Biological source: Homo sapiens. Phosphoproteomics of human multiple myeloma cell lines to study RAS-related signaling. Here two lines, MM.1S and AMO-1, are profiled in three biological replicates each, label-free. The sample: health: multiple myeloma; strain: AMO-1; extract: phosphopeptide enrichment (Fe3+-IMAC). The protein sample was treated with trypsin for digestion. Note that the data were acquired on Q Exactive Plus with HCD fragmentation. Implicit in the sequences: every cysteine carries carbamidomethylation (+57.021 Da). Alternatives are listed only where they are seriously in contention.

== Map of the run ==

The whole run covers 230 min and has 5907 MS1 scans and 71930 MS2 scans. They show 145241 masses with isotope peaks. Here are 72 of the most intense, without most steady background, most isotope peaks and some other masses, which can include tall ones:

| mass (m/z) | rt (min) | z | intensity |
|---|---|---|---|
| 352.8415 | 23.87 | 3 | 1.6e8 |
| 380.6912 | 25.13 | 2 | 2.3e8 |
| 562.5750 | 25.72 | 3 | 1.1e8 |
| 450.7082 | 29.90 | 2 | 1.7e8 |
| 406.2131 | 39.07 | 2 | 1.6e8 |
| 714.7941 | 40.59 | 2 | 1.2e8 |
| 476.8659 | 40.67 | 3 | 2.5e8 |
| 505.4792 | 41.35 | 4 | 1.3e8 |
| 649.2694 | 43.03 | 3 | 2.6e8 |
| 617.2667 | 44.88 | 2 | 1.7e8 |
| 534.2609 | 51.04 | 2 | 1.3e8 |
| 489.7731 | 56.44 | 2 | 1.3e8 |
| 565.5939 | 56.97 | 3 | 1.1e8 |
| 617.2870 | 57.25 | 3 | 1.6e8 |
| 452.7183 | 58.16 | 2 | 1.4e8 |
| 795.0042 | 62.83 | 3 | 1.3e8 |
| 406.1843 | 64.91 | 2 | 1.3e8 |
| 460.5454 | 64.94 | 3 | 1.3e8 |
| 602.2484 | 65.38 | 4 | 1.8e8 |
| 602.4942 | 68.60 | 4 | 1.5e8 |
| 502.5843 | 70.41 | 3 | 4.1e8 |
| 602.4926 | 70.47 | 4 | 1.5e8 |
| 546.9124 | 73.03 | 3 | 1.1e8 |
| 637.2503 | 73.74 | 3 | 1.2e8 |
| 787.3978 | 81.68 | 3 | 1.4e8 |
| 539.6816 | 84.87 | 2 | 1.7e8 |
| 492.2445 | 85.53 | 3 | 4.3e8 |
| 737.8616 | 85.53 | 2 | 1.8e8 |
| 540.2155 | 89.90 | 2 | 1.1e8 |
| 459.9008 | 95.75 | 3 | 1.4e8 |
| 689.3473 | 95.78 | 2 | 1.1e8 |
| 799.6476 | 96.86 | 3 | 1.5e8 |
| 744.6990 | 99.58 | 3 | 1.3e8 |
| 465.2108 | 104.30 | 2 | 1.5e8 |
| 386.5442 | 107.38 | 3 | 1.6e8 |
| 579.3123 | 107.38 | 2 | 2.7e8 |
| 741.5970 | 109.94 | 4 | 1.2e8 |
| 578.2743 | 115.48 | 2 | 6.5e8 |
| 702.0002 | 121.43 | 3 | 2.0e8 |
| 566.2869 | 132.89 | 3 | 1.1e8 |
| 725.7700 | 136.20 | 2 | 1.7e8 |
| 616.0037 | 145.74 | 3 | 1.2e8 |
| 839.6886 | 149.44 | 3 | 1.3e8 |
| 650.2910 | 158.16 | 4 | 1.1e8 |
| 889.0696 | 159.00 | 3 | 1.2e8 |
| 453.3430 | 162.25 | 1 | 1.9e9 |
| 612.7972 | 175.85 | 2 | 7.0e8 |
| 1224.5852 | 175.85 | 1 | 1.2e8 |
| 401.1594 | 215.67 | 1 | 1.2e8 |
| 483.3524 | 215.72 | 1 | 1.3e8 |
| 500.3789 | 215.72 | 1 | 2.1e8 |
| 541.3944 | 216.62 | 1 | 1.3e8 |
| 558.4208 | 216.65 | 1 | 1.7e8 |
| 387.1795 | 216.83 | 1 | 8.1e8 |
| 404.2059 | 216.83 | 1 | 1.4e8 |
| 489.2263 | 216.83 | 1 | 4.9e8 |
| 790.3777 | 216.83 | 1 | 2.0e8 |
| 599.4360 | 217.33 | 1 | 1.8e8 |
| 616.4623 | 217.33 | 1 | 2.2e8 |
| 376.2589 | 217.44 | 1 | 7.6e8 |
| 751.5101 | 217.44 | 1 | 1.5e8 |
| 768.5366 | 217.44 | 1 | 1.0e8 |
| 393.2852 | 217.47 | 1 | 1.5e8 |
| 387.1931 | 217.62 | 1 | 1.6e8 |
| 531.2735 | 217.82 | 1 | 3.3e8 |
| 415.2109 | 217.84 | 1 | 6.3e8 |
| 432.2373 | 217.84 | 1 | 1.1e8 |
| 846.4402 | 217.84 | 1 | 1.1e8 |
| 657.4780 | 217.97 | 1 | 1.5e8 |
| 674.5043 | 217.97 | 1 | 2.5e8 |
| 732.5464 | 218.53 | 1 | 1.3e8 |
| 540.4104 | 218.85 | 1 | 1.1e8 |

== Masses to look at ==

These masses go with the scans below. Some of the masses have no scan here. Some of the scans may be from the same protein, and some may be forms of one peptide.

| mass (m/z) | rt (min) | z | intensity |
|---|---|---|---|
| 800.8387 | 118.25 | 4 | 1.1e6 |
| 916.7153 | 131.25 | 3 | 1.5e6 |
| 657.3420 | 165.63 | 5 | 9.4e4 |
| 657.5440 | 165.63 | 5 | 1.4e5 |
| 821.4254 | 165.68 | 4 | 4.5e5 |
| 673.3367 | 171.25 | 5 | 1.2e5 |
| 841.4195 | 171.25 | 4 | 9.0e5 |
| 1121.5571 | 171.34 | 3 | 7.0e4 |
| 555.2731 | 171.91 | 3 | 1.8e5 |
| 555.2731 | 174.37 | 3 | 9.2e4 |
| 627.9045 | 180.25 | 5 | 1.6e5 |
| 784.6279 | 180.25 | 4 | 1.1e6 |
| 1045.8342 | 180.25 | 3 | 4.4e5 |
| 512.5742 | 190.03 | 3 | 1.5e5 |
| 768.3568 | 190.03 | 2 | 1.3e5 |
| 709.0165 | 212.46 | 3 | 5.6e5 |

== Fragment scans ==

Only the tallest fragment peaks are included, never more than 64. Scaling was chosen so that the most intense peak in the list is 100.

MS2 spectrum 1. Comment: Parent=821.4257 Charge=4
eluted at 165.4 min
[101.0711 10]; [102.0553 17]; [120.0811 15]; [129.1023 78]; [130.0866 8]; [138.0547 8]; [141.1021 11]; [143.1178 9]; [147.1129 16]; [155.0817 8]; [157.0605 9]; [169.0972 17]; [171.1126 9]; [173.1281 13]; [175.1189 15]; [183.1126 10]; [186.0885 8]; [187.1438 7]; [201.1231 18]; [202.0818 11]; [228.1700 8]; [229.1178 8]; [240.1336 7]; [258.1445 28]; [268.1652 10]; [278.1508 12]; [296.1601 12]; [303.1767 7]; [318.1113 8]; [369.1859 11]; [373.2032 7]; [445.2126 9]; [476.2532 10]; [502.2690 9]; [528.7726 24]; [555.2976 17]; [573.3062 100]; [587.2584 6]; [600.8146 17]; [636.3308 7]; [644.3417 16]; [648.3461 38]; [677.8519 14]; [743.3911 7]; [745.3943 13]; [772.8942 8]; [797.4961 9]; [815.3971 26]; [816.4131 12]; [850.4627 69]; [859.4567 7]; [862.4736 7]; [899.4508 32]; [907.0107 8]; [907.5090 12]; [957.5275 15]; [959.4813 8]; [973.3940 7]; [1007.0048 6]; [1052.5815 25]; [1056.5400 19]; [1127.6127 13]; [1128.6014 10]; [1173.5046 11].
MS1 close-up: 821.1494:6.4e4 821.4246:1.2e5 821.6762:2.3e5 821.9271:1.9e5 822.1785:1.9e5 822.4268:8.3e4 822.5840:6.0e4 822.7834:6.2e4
Candidate sequences:
#1 VKKQELANSSDATLPDRPLS[+79.9663]PPLTAPPTMK, 90%
From: Rap1 GTPase-activating protein 2 (RAP1GAP2, Q684P5)
Fragment annotation: 101.0711 -> imm Q; 102.0553 -> imm E; 129.1023 -> y1-H2O; 130.0866 -> y1-NH3; 141.1021 -> int. AP-CO; 147.1129 -> y1; 169.0972 -> int. AP; 186.0885 -> int. AN; 202.0818 -> int. NS; 228.1700 -> b2; 278.1508 -> y2; 296.1601 -> int. PPT; 369.1859 -> int. PDR; 373.2032 -> y7++; 476.2532 -> y4; 555.2976 -> y5-H2O; 573.3062 -> y5; 600.8146 -> b11++; 636.3308 -> b12++; 644.3417 -> y6; 677.8519 -> b13-H2O++; 743.3911 -> b14++; 745.3943 -> y7; 797.4961 -> b7; 850.4627 -> y16-H3PO4++; 899.4508 -> y16++; 907.0107 -> y17-H3PO4++; 907.5090 -> y17-H3PO4++ M+1; 957.5275 -> y18-H3PO4++; 1052.5815 -> y10

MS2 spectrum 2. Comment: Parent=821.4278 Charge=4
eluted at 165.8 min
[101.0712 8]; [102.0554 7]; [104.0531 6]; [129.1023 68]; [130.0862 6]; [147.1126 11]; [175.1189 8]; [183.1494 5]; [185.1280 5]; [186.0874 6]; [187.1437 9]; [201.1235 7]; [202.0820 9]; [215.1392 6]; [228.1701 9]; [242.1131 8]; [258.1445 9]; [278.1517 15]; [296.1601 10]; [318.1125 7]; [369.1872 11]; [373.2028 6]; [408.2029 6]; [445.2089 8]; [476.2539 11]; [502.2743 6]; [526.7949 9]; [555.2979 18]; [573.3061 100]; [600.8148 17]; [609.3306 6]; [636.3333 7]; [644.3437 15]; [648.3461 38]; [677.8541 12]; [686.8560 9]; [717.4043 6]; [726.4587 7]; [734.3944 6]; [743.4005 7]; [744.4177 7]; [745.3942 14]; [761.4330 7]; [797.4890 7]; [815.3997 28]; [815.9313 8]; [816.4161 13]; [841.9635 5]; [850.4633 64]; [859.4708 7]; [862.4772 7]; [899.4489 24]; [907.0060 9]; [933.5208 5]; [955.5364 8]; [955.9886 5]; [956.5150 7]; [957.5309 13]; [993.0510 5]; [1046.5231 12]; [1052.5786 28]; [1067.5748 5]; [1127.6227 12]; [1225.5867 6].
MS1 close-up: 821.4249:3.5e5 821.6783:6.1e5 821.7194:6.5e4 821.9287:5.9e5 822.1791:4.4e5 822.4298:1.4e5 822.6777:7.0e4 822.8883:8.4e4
The same precursor as scan 1 and at about the same time. Shared peaks include that scan's y2, y4, y5, y6, y7, y7++, y10 and y16++.
Candidate sequences:
#1 VKKQELANSSDATLPDRPLS[+79.9663]PPLTAPPTMK, 99%
From: Rap1 GTPase-activating protein 2 (RAP1GAP2, Q684P5)
Fragment annotation: 101.0712 -> imm Q; 102.0554 -> imm E; 104.0531 -> imm M; 129.1023 -> y1-H2O; 130.0862 -> y1-NH3; 147.1126 -> y1; 185.1280 -> int. LA; 186.0874 -> int. AN; 187.1437 -> int. TL-CO; 202.0820 -> int. NS; 215.1392 -> int. TL; 228.1701 -> b2; 278.1517 -> y2; 296.1601 -> int. PPT; 369.1872 -> int. PDR; 373.2028 -> y7++; 476.2539 -> y4; 526.7949 -> y10++; 555.2979 -> y5-H2O; 573.3061 -> y5; 600.8148 -> b11++; 636.3333 -> b12++; 644.3437 -> y6; 677.8541 -> b13-H2O++; 686.8560 -> b13++; 726.4587 -> b6; 734.3944 -> b14-H2O++; 743.4005 -> b14++; 744.4177 -> y14-H3PO4++; 745.3942 -> y7; 797.4890 -> b7; 850.4633 -> y16-H3PO4++; 899.4489 -> y16++; 907.0060 -> y17-H3PO4++; 955.5364 -> y9; 955.9886 -> y17++; 957.5309 -> y18-H3PO4++; 993.0510 -> y19-H3PO4++; 1052.5786 -> y10; 1067.5748 -> b10-H2O

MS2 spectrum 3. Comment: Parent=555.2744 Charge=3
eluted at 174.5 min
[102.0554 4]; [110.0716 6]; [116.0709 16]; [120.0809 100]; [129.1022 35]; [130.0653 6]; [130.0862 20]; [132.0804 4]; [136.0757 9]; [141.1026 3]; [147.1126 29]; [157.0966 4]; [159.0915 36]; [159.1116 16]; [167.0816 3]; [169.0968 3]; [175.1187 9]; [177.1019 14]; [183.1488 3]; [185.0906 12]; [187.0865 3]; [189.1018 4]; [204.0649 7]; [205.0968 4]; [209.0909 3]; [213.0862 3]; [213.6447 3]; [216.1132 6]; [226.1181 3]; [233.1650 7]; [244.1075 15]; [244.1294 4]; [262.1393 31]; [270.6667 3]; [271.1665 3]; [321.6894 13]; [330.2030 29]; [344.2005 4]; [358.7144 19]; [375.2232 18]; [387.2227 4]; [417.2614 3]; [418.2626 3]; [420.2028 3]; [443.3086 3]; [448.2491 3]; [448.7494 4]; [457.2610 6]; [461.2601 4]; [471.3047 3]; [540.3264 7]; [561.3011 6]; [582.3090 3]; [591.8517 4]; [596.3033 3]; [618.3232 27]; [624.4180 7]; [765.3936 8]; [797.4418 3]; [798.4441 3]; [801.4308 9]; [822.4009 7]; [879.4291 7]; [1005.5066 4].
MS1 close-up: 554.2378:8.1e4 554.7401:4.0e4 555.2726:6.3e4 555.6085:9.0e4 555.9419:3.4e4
Candidate sequences:
#1 KRSVS[+79.9663]FGGFGWIDK, 95%
From: Rap1 GTPase-activating protein 2 (RAP1GAP2, Q684P5)
Fragment annotation: 120.0809 -> imm F; 129.1022 -> y1-H2O; 130.0862 -> y1-NH3; 147.1126 -> y1; 159.0915 -> imm W; 177.1019 -> int. FG-CO; 205.0968 -> int. FG; 216.1132 -> int. GW-CO; 244.1075 -> int. GW; 244.1294 -> y2-H2O; 262.1393 -> y2; 270.6667 -> b5-H3PO4++; 344.2005 -> b6-H3PO4++; 375.2232 -> y3; 443.3086 -> a4; 471.3047 -> b4; 540.3264 -> b5-H3PO4; 561.3011 -> y4; 596.3033 -> b11-H3PO4++; 618.3232 -> y5; 765.3936 -> y6; 801.4308 -> b8-H3PO4; 879.4291 -> y8

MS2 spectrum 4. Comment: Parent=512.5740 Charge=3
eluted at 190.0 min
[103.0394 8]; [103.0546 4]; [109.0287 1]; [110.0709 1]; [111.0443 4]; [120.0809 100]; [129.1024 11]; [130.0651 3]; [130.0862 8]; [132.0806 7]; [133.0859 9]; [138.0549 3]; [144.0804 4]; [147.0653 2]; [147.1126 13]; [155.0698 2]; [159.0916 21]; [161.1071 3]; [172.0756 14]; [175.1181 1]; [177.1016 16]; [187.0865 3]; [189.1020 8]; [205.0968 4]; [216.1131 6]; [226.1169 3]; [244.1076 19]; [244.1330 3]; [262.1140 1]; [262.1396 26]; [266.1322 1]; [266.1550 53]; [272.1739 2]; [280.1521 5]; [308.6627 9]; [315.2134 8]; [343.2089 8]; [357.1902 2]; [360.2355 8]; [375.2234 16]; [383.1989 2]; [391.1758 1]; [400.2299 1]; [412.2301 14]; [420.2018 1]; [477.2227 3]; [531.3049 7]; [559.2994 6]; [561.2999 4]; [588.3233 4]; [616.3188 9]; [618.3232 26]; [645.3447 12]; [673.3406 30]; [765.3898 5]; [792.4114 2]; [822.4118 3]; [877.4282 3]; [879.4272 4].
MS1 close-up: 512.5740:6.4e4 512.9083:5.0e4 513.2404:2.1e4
Relative to scan 3, this peptide measures about 128.10 Da lighter. The peaks in common include that scan's y1, y2, y3, y4, y5, y6 and y8. Moved by the same mass: scan 3's b4 to 343.2089 (b3 here).
Candidate sequences:
#1 RSVS[+79.9663]FGGFGWIDK, 95%
From: Rap1 GTPase-activating protein 2 (RAP1GAP2, Q684P5)
Fragment annotation: 120.0809 -> imm F; 129.1024 -> y1-H2O; 130.0862 -> y1-NH3; 147.1126 -> y1; 159.0916 -> imm W; 177.1016 -> int. FG-CO; 205.0968 -> int. FG; 216.1131 -> int. GW-CO; 244.1076 -> int. GW; 262.1396 -> y2; 280.1521 -> b5-H3PO4++; 308.6627 -> b6-H3PO4++; 315.2134 -> a3; 343.2089 -> b3; 357.1902 -> int. GWI; 375.2234 -> y3; 383.1989 -> y6++; 391.1758 -> int. FGW; 412.2301 -> b4-H3PO4; 559.2994 -> b5-H3PO4; 561.2999 -> y4; 616.3188 -> b6-H3PO4; 618.3232 -> y5; 673.3406 -> b7-H3PO4; 765.3898 -> y6; 822.4118 -> y7; 877.4282 -> b9-H3PO4; 879.4272 -> y8

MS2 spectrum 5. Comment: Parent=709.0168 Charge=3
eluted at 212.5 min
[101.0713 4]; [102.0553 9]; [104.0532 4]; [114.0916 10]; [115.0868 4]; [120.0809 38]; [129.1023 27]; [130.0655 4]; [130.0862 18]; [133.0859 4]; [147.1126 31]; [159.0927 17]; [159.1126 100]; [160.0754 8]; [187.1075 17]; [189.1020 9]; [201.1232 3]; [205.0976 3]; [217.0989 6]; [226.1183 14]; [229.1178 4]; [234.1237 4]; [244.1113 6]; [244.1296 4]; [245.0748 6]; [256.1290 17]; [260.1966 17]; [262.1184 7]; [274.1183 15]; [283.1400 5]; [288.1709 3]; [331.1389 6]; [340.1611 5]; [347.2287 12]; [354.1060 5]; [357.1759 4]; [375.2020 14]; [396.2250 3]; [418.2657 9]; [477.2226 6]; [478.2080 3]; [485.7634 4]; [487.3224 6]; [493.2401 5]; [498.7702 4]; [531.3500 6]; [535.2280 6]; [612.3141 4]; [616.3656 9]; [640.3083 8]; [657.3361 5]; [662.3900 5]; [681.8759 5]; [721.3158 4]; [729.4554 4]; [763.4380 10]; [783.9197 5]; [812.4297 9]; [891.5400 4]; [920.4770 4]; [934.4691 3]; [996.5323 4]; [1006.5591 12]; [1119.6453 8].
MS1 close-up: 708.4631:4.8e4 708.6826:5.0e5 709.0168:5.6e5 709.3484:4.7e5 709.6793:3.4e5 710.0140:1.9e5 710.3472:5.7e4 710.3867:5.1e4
Candidate sequences:
#1 SVS[+79.9663]FGGFGWIDKTMLASLK at M+1, 98%
From: Rap1 GTPase-activating protein 2 (RAP1GAP2, Q684P5)
Fragment annotation: 104.0532 -> imm M; 120.0809 -> imm F; 129.1023 -> y1-H2O; 130.0862 -> y1-NH3; 147.1126 -> y1; 159.0927 -> imm W; 159.1126 -> a2; 187.1075 -> b2; 201.1232 -> y4-NH3++; 205.0976 -> int. FG; 229.1178 -> int. ID; 244.1296 -> int. DK; 256.1290 -> b3-H3PO4; 260.1966 -> y2; 262.1184 -> int. FGG; 347.2287 -> y3; 354.1060 -> b3; 418.2657 -> y4; 531.3500 -> y5; 662.3900 -> y6; 681.8759 -> y12++; 763.4380 -> y7; 783.9197 -> y14++; 812.4297 -> y15++; 891.5400 -> y8; 920.4770 -> y17-H3PO4++; 1006.5591 -> y9; 1119.6453 -> y10

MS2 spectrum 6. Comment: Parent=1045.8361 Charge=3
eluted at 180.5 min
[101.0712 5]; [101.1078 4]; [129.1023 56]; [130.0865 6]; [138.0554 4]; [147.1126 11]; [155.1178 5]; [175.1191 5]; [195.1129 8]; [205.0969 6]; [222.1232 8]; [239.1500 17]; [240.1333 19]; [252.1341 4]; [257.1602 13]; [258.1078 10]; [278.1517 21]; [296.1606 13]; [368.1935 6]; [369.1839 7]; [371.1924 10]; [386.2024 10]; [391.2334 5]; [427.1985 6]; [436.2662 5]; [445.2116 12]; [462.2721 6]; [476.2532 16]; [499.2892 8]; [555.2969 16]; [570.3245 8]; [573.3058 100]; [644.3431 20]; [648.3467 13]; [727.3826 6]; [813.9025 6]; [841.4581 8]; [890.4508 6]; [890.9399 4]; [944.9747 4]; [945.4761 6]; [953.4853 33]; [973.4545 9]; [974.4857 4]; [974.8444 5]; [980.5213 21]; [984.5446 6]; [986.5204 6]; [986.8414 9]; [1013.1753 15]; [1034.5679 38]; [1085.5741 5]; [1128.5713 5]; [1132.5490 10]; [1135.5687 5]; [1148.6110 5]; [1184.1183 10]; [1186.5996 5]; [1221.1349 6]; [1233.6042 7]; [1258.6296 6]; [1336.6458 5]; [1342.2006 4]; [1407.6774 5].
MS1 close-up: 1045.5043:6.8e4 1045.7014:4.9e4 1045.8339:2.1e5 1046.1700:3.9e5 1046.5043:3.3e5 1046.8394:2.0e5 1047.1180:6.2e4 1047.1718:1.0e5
Against scan 1, the neutral mass is about 147.19 Da lighter. Recurring here: that scan's y1, y2, y4, y5 and y6.
Candidate sequences:
#1 KQELANSSDATLPDRPLS[+79.9663]PPLT[+79.9663]APPTMK, 99%
From: Rap1 GTPase-activating protein 2 (RAP1GAP2, Q684P5)
Fragment annotation: 101.0712 -> imm Q; 101.1078 -> a1; 129.1023 -> y1-H2O; 130.0865 -> y1-NH3; 147.1126 -> y1; 195.1129 -> int. PP; 239.1500 -> b2-H2O; 240.1333 -> b2-NH3; 257.1602 -> b2; 258.1078 -> int. QE; 278.1517 -> y2; 296.1606 -> int. PPT; 368.1935 -> b3-H2O; 371.1924 -> int. QEL; 386.2024 -> b3; 427.1985 -> int. PPTM; 476.2532 -> y4; 499.2892 -> b4; 555.2969 -> y5-H2O; 570.3245 -> b5; 573.3058 -> y5; 644.3431 -> y6; 727.3826 -> y7-H3PO4; 813.9025 -> b15++; 890.4508 -> y16-H3PO4++; 953.4853 -> b18-H3PO4++; 973.4545 -> b9; 1013.1753 -> parent-H3PO4+++; 1034.5679 -> y10-H3PO4; 1132.5490 -> y10; 1258.6296 -> b12

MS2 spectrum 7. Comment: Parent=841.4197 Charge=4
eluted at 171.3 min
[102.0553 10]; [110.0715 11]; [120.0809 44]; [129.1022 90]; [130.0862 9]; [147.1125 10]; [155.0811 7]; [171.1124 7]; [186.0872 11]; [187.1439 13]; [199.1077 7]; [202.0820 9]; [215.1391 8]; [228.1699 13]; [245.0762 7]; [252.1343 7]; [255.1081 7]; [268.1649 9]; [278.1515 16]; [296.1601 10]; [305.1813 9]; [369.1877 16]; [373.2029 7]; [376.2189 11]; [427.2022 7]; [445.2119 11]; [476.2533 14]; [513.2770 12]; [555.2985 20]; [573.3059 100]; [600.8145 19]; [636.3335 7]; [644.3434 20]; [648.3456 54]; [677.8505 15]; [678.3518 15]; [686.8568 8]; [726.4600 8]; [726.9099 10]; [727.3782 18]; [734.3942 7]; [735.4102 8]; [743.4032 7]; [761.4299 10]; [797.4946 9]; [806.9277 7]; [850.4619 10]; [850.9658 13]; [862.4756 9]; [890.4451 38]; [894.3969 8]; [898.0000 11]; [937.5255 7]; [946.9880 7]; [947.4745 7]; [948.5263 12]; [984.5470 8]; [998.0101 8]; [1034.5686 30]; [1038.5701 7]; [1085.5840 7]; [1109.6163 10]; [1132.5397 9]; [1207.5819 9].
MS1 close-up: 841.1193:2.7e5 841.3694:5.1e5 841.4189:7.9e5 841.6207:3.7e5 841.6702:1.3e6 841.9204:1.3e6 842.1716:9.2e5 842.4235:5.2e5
Against scan 2, the neutral mass is about 79.97 Da heavier. Recurring here: scan 2's b12++, b13++, b14++, y1, y2, y4, y5 and y6. Moved by the same mass: that scan's y10 to 1132.5397.
Candidate sequences:
#1 VKKQELANSSDATLPDRPLS[+79.9663]PPLT[+79.9663]APPTMK, 98%
From: Rap1 GTPase-activating protein 2 (RAP1GAP2, Q684P5)
Fragment annotation: 102.0553 -> imm E; 129.1022 -> y1-H2O; 130.0862 -> y1-NH3; 147.1125 -> y1; 171.1124 -> int. PT-CO; 186.0872 -> int. AN; 187.1439 -> int. TL-CO; 199.1077 -> int. PT; 202.0820 -> int. NS; 215.1391 -> int. TL; 228.1699 -> b2; 278.1515 -> y2; 296.1601 -> int. PPT; 369.1877 -> int. PDR; 427.2022 -> int. PPTM; 476.2533 -> y4; 555.2985 -> y5-H2O; 573.3059 -> y5; 600.8145 -> b11++; 636.3335 -> b12++; 644.3434 -> y6; 677.8505 -> b13-H2O++; 678.3518 -> b13-NH3++; 686.8568 -> b13++; 726.4600 -> b6; 727.3782 -> y7-H3PO4; 734.3942 -> b14-H2O++; 743.4032 -> b14++; 797.4946 -> b7; 890.4451 -> y16-H3PO4++; 937.5255 -> y9-H3PO4; 946.9880 -> y17-H3PO4++; 1034.5686 -> y10-H3PO4; 1085.5840 -> b10; 1132.5397 -> y10

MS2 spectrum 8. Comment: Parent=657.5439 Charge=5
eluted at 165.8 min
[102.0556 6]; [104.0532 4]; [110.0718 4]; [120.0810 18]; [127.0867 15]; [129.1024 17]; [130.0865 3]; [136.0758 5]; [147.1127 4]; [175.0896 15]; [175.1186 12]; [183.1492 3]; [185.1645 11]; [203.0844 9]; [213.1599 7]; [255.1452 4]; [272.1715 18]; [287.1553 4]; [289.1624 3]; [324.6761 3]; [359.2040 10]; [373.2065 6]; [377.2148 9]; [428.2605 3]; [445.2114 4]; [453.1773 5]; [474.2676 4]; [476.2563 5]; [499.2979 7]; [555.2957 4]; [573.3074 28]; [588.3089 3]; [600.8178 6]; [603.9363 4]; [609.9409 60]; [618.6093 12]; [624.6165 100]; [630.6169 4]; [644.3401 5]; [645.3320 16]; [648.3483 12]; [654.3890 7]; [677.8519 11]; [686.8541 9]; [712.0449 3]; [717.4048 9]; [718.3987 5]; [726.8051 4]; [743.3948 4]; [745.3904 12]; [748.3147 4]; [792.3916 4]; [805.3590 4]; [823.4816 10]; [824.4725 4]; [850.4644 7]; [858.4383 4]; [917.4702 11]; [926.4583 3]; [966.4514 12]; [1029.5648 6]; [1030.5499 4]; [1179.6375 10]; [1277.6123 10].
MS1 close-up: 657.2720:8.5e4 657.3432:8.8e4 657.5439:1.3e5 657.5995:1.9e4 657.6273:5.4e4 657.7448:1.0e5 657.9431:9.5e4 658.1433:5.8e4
Candidate sequences:
#1 VKKQELANSSDATLPDRPLS[+79.9663]PPLTAPPTMK at M+1, 90%
From: Rap1 GTPase-activating protein 2 (RAP1GAP2, Q684P5)
Fragment annotation: 102.0556 -> imm E; 104.0532 -> imm M; 129.1024 -> y1-H2O; 130.0865 -> y1-NH3; 147.1127 -> y1; 287.1553 -> y5++; 373.2065 -> y7++; 476.2563 -> y4; 555.2957 -> y5-H2O; 573.3074 -> y5; 600.8178 -> b11++; 644.3401 -> y6; 677.8519 -> b13-H2O++; 686.8541 -> b13++; 743.3948 -> b14++; 745.3904 -> y7; 850.4644 -> y16-H3PO4++

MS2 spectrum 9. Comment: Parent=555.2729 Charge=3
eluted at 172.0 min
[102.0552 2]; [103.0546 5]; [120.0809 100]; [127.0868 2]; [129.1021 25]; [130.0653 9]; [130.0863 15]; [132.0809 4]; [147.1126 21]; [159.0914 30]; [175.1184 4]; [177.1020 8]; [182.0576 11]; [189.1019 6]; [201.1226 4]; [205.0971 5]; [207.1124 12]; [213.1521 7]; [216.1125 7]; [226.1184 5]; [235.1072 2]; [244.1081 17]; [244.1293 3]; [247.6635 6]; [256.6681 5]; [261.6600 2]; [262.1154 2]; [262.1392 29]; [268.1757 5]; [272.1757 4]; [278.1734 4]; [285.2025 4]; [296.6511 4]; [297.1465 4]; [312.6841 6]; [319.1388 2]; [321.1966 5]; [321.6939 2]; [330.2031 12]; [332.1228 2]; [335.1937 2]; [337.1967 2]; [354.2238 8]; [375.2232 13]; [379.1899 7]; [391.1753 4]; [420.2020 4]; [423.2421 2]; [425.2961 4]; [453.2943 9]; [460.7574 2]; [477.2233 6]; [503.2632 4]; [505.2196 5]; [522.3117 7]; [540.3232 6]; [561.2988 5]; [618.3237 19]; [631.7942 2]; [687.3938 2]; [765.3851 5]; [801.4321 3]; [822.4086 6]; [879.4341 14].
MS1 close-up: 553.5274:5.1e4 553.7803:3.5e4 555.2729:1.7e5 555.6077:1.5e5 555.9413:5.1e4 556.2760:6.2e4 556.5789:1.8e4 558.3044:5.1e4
The same precursor as scan 3, but 2 min earlier. A modification may sit on another residue here, which would move the fragments between the two sites. Shared peaks include scan 3's y1, y2, y3, y4, y5, y6 and y8.
Candidate sequences:
#1 KRS[+79.9663]VSFGGFGWIDK, 90%
#2 KRSVS[+79.9663]FGGFGWIDK, 5%
From: Rap1 GTPase-activating protein 2 (RAP1GAP2, Q684P5)
Fragment annotation under the best match: 120.0809 -> imm F; 129.1021 -> y1-H2O; 130.0863 -> y1-NH3; 147.1126 -> y1; 159.0914 -> imm W; 177.1020 -> int. FG-CO; 205.0971 -> int. FG; 207.1124 -> int. SF-CO; 216.1125 -> int. GW-CO; 235.1072 -> int. SF; 244.1081 -> int. GW; 244.1293 -> y2-H2O; 262.1392 -> y2; 268.1757 -> b2-NH3; 285.2025 -> b2; 319.1388 -> int. GGFG; 354.2238 -> b3-H3PO4; 375.2232 -> y3; 391.1753 -> int. FGW; 453.2943 -> b4-H3PO4; 503.2632 -> b10-H3PO4++; 540.3232 -> b5-H3PO4; 561.2988 -> y4; 618.3237 -> y5; 687.3938 -> b6-H3PO4; 765.3851 -> y6; 801.4321 -> b8-H3PO4; 822.4086 -> y7; 879.4341 -> y8

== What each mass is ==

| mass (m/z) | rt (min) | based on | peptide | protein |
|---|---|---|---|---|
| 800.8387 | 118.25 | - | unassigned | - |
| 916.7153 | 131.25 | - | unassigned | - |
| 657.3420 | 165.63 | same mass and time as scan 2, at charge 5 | VKKQELANSSDATLPDRPLS[+79.9663]PPLTAPPTMK | RAP1GAP2 |
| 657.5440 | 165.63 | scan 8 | VKKQELANSSDATLPDRPLS[+79.9663]PPLTAPPTMK at M+1 | RAP1GAP2 |
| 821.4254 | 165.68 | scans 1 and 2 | VKKQELANSSDATLPDRPLS[+79.9663]PPLTAPPTMK | RAP1GAP2 |
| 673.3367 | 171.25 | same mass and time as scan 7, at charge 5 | VKKQELANSSDATLPDRPLS[+79.9663]PPLT[+79.9663]APPTMK | RAP1GAP2 |
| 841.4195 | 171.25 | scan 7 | VKKQELANSSDATLPDRPLS[+79.9663]PPLT[+79.9663]APPTMK | RAP1GAP2 |
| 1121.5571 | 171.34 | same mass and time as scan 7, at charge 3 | VKKQELANSSDATLPDRPLS[+79.9663]PPLT[+79.9663]APPTMK | RAP1GAP2 |
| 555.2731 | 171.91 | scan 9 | KRS[+79.9663]VSFGGFGWIDK (site uncertain) | RAP1GAP2 |
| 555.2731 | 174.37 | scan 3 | KRSVS[+79.9663]FGGFGWIDK | RAP1GAP2 |
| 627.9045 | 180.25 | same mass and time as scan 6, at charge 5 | KQELANSSDATLPDRPLS[+79.9663]PPLT[+79.9663]APPTMK | RAP1GAP2 |
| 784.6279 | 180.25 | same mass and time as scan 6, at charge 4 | KQELANSSDATLPDRPLS[+79.9663]PPLT[+79.9663]APPTMK | RAP1GAP2 |
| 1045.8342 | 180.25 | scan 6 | KQELANSSDATLPDRPLS[+79.9663]PPLT[+79.9663]APPTMK | RAP1GAP2 |
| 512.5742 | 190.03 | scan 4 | RSVS[+79.9663]FGGFGWIDK | RAP1GAP2 |
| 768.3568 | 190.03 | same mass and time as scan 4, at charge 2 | RSVS[+79.9663]FGGFGWIDK | RAP1GAP2 |
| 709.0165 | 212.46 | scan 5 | SVS[+79.9663]FGGFGWIDKTMLASLK at M+1 | RAP1GAP2 |

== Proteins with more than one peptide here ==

- Scans 1, 2, 3, 4, 5, 6, 7, 8 and 9: 5 peptides of Rap1 GTPase-activating protein 2 (RAP1GAP2, Q684P5). These scans cover residues 5-55 of its 730 residues.